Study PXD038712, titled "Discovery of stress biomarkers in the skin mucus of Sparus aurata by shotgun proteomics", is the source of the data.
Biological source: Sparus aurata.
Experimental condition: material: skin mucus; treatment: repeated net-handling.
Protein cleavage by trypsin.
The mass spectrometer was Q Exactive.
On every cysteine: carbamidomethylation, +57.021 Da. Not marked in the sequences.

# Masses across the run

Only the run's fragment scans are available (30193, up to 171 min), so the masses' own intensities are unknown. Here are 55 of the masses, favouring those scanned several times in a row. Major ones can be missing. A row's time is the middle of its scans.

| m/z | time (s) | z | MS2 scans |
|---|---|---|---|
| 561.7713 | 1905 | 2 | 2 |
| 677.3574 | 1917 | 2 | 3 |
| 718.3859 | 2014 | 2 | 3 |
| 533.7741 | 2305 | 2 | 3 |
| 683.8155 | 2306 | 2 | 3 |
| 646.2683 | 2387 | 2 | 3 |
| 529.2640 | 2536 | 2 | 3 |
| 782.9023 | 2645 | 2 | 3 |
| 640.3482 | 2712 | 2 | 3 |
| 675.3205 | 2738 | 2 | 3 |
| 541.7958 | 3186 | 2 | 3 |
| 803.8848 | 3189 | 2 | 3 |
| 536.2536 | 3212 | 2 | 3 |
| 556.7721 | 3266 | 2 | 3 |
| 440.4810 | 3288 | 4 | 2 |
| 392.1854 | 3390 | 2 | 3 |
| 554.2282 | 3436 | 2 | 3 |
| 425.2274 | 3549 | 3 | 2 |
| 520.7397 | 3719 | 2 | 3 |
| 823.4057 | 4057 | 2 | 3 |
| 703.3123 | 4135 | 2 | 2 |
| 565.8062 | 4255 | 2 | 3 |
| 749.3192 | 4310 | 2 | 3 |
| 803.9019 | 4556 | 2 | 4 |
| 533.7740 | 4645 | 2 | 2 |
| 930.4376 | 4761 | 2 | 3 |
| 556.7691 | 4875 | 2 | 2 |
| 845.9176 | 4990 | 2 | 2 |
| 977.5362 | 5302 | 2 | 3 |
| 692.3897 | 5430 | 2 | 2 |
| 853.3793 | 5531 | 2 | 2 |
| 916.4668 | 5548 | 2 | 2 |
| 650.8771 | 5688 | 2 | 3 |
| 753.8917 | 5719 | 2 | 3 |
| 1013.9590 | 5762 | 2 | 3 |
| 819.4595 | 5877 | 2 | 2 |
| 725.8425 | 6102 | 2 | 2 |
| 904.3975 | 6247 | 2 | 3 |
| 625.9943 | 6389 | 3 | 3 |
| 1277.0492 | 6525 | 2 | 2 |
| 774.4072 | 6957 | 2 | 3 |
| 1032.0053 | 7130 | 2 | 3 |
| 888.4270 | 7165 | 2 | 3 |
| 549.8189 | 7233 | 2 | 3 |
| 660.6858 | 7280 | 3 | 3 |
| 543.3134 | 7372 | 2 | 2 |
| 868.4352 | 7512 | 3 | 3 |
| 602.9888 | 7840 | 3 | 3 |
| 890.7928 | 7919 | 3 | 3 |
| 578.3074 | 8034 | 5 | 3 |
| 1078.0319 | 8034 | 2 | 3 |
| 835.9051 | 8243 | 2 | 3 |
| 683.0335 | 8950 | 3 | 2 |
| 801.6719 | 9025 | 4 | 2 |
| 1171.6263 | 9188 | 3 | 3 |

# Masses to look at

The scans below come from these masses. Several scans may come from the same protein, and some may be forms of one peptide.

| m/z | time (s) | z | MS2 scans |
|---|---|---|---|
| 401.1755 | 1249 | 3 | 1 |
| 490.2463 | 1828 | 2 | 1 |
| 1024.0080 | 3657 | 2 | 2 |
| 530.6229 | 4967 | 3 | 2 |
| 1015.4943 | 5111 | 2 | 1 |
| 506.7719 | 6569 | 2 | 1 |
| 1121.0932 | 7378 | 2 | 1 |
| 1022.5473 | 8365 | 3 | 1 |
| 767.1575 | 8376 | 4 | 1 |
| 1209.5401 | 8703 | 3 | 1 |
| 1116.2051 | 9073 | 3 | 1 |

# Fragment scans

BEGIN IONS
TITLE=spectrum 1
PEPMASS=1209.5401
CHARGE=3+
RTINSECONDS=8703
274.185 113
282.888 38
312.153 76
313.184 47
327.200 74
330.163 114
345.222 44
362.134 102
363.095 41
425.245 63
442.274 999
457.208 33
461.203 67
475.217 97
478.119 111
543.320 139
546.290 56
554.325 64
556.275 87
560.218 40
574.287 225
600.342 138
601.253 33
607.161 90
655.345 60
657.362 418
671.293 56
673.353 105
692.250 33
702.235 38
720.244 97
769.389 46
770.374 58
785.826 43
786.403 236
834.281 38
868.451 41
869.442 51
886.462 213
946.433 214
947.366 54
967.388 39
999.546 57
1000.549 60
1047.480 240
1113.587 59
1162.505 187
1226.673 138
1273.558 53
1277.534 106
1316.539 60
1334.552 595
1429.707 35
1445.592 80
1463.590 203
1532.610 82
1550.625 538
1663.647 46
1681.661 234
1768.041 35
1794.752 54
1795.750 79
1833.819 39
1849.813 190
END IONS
Candidate: VTEMLVNVLNICSDDELMSEGDDTCEGGTPAVR
Reliability: secure, 99%
Source protein: Serine/threonine-protein phosphatase (LOC115592682, A0A671XG56)
Peak identities:
y2 274.185
b3-H2O 312.153
int. VNV 313.184
int. LVN 327.200
b3 330.163
y3 345.222
int. TEM 362.134
int. CSD 363.095
y4-NH3 425.245
y4 442.274
b4 461.203
int. TEML 475.217
int. CSDD 478.119
y5 543.320
a5 546.290
b5-H2O 556.275
b5 574.287
y6 600.342
b6-H2O 655.345
y7 657.362
b6 673.353
b7-H2O 769.389
b7-NH3 770.374
y8 786.403
b8-H2O 868.451
b8-NH3 869.442
b8 886.462
y9 946.433
b9 999.546
b9 isotope 1000.549
y10 1047.480
b10 1113.587
y11 1162.505
b11 1226.673
y12 1277.534
y13-H2O 1316.539
y13 1334.552
y14-H2O 1445.592
y14 1463.590
y15-H2O 1532.610
y15 1550.625
y16-H2O 1663.647
y16 1681.661
y17 1794.752
y17 isotope 1795.750

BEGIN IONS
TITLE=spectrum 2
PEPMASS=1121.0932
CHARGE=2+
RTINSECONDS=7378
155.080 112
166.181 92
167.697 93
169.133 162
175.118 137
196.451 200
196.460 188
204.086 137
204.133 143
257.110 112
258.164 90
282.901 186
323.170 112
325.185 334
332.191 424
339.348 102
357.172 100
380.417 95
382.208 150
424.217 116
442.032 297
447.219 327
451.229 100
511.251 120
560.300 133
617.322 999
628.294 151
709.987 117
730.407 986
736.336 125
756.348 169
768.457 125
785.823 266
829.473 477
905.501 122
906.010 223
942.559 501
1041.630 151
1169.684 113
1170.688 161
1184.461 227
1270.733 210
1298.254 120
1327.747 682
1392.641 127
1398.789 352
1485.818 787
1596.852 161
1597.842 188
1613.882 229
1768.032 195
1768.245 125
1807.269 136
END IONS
Candidate: ASESGPVQSAGTQVLVLGLDGAGK
Reliability: secure, 99%
Source protein: ADP-ribosylation factor-like 9 (arl9, A0A671UW07)
Peak identities:
int. GP 155.080
y2 204.133
int. PVQ 325.185
y4 332.191
int. LDGA 357.172
int. GPVQ 382.208
y5 447.219
y6 560.300
y7 617.322
b7 628.294
y8 730.407
b8 756.348
y9 829.473
y19(2+) 905.501
y19(2+) isotope 906.010
y10 942.559
y11 1041.630
y12 1169.684
y12 isotope 1170.688
y13 1270.733
y14 1327.747
y15 1398.789
y16 1485.818
y17-NH3 1596.852
y17-NH3 isotope 1597.842
y17 1613.882

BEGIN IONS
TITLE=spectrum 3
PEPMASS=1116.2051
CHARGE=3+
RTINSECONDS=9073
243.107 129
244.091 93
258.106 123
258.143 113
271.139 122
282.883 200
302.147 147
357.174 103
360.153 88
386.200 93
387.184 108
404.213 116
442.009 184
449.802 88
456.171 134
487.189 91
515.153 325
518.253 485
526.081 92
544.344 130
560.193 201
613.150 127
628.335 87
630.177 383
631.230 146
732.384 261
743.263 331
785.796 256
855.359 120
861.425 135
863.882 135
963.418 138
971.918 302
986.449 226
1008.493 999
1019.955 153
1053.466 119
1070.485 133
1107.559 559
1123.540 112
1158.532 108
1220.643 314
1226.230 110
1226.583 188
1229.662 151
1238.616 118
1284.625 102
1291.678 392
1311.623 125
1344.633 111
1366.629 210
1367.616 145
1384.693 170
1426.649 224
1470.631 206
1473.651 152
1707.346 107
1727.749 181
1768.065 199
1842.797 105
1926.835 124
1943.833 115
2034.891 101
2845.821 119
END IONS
Candidate: CAGN[Ammonia-loss]EDIITLRAEDNADTLALVFETLNQEK
Reliability: favoured, 70%
Source protein: DNA sliding clamp PCNA (PCNA, A0A0E3EKM2), if the peptide is right
Peak identities:
int. NQ 243.107
int. QE 258.106
y2-H2O 258.143
y3-H2O 386.200
y3-NH3 387.184
y3 404.213
b5 515.153
y4 518.253
b6-NH3 613.150
b6 630.177
y6 732.384
b7 743.263
y7 861.425
b16(2+) 863.882
b18(2+) 971.918
y8 1008.493
b19-NH3(2+) 1019.955
y9 1107.559
y10 1220.643
b11 1226.583
y11 1291.678
b13 1426.649

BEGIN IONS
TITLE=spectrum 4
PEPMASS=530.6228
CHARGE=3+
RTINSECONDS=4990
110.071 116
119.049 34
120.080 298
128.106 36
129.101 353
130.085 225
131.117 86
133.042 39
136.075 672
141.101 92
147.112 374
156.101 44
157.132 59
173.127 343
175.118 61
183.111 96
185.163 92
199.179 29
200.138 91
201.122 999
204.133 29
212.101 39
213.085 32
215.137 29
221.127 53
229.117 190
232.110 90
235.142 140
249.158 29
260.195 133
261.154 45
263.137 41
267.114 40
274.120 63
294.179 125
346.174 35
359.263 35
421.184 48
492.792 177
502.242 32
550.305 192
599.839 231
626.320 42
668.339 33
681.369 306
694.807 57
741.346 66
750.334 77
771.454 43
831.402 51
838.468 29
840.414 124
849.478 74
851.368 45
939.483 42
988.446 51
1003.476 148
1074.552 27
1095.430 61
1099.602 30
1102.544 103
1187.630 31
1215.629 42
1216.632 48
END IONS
Candidate: DLYVDGRPSVEVLK
Reliability: secure, 99%
Source protein: Serine/threonine-protein phosphatase (LOC115592682, A0A671XG56)
Peak identities:
y1-H2O 129.101
y1-NH3 130.085
Imm-Y 136.075
y1 147.112
a2 201.122
b2 229.117
int. YV-CO 235.142
y2 260.195
int. YV 263.137
y3 359.263
y9(2+) 492.792
b9(2+) 502.242
y10(2+) 550.305
y11(2+) 599.839
y12(2+) 681.369
y7 771.454
b9 1003.476
a10 1074.552
y10 1099.602
b10 1102.544

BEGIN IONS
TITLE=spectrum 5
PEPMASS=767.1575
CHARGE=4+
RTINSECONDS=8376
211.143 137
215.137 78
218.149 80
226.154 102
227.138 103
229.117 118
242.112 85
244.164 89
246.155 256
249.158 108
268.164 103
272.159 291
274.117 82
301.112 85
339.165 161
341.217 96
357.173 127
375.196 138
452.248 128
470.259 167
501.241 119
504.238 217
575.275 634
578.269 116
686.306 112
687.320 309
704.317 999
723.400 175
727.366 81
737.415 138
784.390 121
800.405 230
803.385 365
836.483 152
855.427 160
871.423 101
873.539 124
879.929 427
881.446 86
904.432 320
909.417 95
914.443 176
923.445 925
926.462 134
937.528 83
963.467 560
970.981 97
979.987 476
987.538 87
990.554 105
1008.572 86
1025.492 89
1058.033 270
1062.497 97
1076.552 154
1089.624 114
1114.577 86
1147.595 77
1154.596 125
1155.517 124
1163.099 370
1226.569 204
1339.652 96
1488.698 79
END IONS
Candidate: GLTPTGTLPLGVLSGGRPSLESATVEAEEAR
Reliability: secure, 99%
Source protein: Serine/threonine-protein phosphatase (LOC115592682, A0A671XG56)
Peak identities:
int. LP 211.143
int. LT 215.137
int. VE 229.117
a3 244.164
y2 246.155
int. PLG 268.164
b3 272.159
int. TPTG 357.173
y3 375.196
b5-H2O 452.248
b5 470.259
y4 504.238
y5 575.275
y6-H2O 686.306
y13-H2O(2+) 687.320
y6 704.317
b8-H2O 723.400
y7 803.385
y17-NH3(2+) 871.423
y17(2+) 879.929
y8 904.432
y18-H2O(2+) 914.443
y18(2+) 923.445
y19-H2O(2+) 970.981
y19(2+) 979.987
b11-H2O 990.554
b11 1008.572
y21(2+) 1058.033
y10 1062.497
b12-H2O 1089.624
y22(2+) 1114.577
y23-NH3(2+) 1154.596
y23(2+) 1163.099
y14 1488.698

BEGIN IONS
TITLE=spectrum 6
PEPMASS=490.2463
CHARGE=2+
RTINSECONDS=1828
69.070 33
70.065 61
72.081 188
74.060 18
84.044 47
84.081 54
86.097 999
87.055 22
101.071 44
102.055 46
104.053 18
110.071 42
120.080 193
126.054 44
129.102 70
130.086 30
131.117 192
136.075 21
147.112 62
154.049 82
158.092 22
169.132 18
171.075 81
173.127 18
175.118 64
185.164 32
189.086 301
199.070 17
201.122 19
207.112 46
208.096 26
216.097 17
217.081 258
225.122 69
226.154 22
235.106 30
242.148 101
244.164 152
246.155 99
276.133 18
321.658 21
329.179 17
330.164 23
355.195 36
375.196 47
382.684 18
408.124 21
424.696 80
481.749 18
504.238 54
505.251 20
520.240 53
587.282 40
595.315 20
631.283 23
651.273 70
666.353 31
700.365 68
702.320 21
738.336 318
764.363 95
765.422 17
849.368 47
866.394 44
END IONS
Candidate: IQSFEEAR
Reliability: secure, 99%
Source protein: Serine/threonine-protein phosphatase (LOC115592682, A0A671XG56)
Peak identities:
Imm-E-H2O 84.044
Imm-L/I 86.097
Imm-Q 101.071
Imm-E 102.055
Imm-F 120.080
y1-NH3 158.092
y1 175.118
int. SF-CO 207.112
int. QS 216.097
b2-NH3 225.122
int. SF 235.106
b2 242.148
y2 246.155
b3 329.179
y3 375.196
y7-H2O(2+) 424.696
y4 504.238
b5-H2O 587.282
y6 738.336
y7-NH3 849.368
y7 866.394

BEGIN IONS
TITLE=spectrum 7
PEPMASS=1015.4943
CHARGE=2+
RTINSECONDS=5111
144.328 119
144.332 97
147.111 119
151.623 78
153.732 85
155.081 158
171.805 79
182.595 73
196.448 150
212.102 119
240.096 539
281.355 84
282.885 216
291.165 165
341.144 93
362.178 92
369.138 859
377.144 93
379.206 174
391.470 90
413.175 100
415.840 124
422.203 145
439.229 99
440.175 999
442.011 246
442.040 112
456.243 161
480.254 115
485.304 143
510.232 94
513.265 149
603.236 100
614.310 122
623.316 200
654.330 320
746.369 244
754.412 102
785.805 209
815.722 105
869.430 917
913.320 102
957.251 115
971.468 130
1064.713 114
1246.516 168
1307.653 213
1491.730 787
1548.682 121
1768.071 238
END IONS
Candidate: [Gln->pyro-Glu]-QQEAVPSPNNLPASTGPPDK
Reliability: secure, 99%
Source protein: Serine/threonine-protein phosphatase (LOC115592682, A0A671XG56)
Peak identities:
y1 147.111
int. GP 155.081
a2 212.102
b2 240.096
a3 341.144
b3 369.138
int. SPNN 413.175
int. PNNL 439.229
b4 440.175
y4 456.243
y5 513.265
y6 614.310
y13(2+) 654.330
y15(2+) 746.369
y9 869.430
y13 1307.653
y15 1491.730

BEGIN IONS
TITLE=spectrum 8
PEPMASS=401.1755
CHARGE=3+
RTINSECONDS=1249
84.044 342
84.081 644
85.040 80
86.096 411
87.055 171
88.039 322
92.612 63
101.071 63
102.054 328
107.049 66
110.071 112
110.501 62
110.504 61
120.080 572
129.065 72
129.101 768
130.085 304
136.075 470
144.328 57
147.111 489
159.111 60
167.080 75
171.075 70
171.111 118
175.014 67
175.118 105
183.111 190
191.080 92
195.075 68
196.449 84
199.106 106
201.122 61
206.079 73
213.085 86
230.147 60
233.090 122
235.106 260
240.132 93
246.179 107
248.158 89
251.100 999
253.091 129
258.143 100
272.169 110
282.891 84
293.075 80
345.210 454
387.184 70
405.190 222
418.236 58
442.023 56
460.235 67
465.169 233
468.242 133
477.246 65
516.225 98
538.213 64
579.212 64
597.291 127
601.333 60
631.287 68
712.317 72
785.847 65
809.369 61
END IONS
Candidate: DYNPDHDPTK
Reliability: secure, 99%
Source protein: Phosphatidylinositol transfer protein alpha isoform (PITPNA, A0A671Y585)
Peak identities:
Imm-K-NH3 84.081
Imm-N 87.055
a1 88.039
Imm-H 110.071
y1-H2O 129.101
y1-NH3 130.085
Imm-Y 136.075
y1 147.111
y2-H2O 230.147
y2 248.158
a2 251.100
y3 345.210
y7(2+) 405.190
y4 460.235
int. PDHD 465.169
y5 597.291
y6 712.317
y7 809.369

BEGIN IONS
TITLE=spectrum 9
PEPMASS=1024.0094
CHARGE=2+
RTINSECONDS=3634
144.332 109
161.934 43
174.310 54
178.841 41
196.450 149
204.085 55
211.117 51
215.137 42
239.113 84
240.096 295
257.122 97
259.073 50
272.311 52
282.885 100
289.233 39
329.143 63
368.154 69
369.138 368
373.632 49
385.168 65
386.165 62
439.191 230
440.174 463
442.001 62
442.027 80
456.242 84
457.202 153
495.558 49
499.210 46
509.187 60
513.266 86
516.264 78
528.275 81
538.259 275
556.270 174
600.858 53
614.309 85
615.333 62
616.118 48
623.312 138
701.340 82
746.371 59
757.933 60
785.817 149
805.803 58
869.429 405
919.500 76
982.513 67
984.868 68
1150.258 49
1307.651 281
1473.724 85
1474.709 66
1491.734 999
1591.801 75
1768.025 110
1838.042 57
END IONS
Relative to scan 7, this peptide measures about 17.03 Da heavier. Shared peaks include scan 7's y4, y5, y6, y9, y13, y15 and y15(2+). Moved by the same mass: that scan's b2 to 257.122, b3 to 386.165, b4 to 457.202.
Candidate: QQEAVPSPNNLPASTGPPDK
Reliability: secure, 99%
Source protein: Serine/threonine-protein phosphatase (LOC115592682, A0A671XG56)
Peak identities:
b2-H2O 239.113
b2-NH3 240.096
b2 257.122
int. QEA 329.143
b3-H2O 368.154
b3-NH3 369.138
b3 386.165
b4-H2O 439.191
b4-NH3 440.174
y4 456.242
b4 457.202
y5 513.266
a5 528.275
b5-H2O 538.259
b5 556.270
y6 614.309
int. PSPNNL 623.312
y7 701.340
y15(2+) 746.371
y9 869.429
y10 982.513
y13 1307.651
y15-H2O 1473.724
y15-NH3 1474.709
y15 1491.734

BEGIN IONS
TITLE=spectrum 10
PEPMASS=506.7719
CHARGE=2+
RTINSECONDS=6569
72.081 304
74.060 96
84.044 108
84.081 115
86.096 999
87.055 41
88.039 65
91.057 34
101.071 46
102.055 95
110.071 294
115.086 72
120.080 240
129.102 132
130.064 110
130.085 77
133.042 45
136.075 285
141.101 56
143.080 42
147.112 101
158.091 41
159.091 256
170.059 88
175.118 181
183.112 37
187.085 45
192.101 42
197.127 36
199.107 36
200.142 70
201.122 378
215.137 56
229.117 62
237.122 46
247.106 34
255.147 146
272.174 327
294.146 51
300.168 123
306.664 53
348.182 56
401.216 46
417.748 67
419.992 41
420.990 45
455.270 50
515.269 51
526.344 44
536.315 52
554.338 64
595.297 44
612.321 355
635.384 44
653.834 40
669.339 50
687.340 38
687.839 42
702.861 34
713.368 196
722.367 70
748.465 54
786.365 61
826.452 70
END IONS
Candidate: WLTPGPWR
Reliability: secure, 99%
Source protein: NACHT domain-containing protein (A0A671WYG3)
Peak identities:
Imm-T 74.060
Imm-L/I 86.096
y1-NH3 158.091
Imm-W 159.091
y1 175.118
a2 272.174
b2 300.168
y5(2+) 306.664
y6-H2O(2+) 348.182
b3 401.216
y4 515.269
y5-NH3 595.297
y5 612.321
y6 713.368
y7 826.452

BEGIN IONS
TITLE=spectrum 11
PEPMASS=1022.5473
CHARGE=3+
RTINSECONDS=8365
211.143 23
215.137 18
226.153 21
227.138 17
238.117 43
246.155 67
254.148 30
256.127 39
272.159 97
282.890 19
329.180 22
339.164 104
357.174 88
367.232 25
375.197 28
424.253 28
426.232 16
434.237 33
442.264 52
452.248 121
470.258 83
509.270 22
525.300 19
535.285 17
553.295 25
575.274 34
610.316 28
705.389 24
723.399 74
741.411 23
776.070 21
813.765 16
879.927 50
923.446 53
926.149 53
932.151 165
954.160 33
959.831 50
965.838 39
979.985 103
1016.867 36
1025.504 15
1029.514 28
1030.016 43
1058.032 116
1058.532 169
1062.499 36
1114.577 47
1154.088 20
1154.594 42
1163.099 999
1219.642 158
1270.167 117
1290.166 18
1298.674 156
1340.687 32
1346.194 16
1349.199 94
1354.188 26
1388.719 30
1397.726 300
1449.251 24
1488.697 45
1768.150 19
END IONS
Same neutral mass as scan 5, in a different charge state and at about the same time. Recurring here: that scan's y10, y14, y17(2+), y18(2+), y19(2+), y21(2+), y22(2+) and y23(2+).
Candidate: GLTPTGTLPLGVLSGGRPSLESATVEAEEAR
Reliability: probable, 90%
Source protein: Serine/threonine-protein phosphatase (LOC115592682, A0A671XG56)
Peak identities:
int. LP 211.143
int. LT 215.137
int. PTG-H2O 238.117
y2 246.155
b3-H2O 254.148
int. PTG 256.127
b3 272.159
int. TPTG 357.174
int. PLGV 367.232
y3 375.197
a5 442.264
b5-H2O 452.248
b5 470.258
b6-H2O 509.270
y5 575.274
b7-H2O 610.316
b8-H2O 723.399
b8 741.411
y17(2+) 879.927
y18(2+) 923.446
y28(3+) 932.151
y29(3+) 965.838
y19(2+) 979.985
precursor-NH3(3+) 1016.867
y20(2+) 1029.514
y20(2+) isotope 1030.016
y21(2+) 1058.032
y21(2+) isotope 1058.532
y10 1062.499
y22(2+) 1114.577
y23-H2O(2+) 1154.088
y23-NH3(2+) 1154.594
y23(2+) 1163.099
y24(2+) 1219.642
y25(2+) 1270.167
y26-NH3(2+) 1290.166
y26(2+) 1298.674
y27-NH3(2+) 1340.687
b28(2+) 1346.194
y27(2+) 1349.199
y28-H2O(2+) 1388.719
y28(2+) 1397.726
y14 1488.697

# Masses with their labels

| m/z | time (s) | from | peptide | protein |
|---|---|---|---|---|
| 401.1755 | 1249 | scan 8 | DYNPDHDPTK | PITPNA |
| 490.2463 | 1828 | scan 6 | IQSFEEAR | Serine/threonine-protein phosphatase (A0A671XG56) |
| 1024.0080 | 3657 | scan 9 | QQEAVPSPNNLPASTGPPDK | Serine/threonine-protein phosphatase (A0A671XG56) |
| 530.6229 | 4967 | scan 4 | DLYVDGRPSVEVLK | Serine/threonine-protein phosphatase (A0A671XG56) |
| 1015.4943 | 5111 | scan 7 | [Gln->pyro-Glu]-QQEAVPSPNNLPASTGPPDK | Serine/threonine-protein phosphatase (A0A671XG56) |
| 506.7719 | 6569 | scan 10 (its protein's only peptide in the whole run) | WLTPGPWR | NACHT domain-containing protein (A0A671WYG3) (rests on one peptide) |
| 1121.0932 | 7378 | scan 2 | ASESGPVQSAGTQVLVLGLDGAGK | arl9 |
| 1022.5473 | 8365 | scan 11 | GLTPTGTLPLGVLSGGRPSLESATVEAEEAR | Serine/threonine-protein phosphatase (A0A671XG56) |
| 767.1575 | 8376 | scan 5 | GLTPTGTLPLGVLSGGRPSLESATVEAEEAR | Serine/threonine-protein phosphatase (A0A671XG56) |
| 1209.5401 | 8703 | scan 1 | VTEMLVNVLNICSDDELMSEGDDTCEGGTPAVR | Serine/threonine-protein phosphatase (A0A671XG56) |
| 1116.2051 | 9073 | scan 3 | CAGN[Ammonia-loss]EDIITLRAEDNADTLALVFETLNQEK (uncertain) | PCNA, if the peptide is right |

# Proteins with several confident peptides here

- Scans 1, 4, 5, 6, 7, 9 and 11: 5 peptides of Serine/threonine-protein phosphatase (LOC115592682, A0A671XG56). These scans cover residues 37-50, 364-396, 429-459, 470-477 and 494-513 of its 520 residues.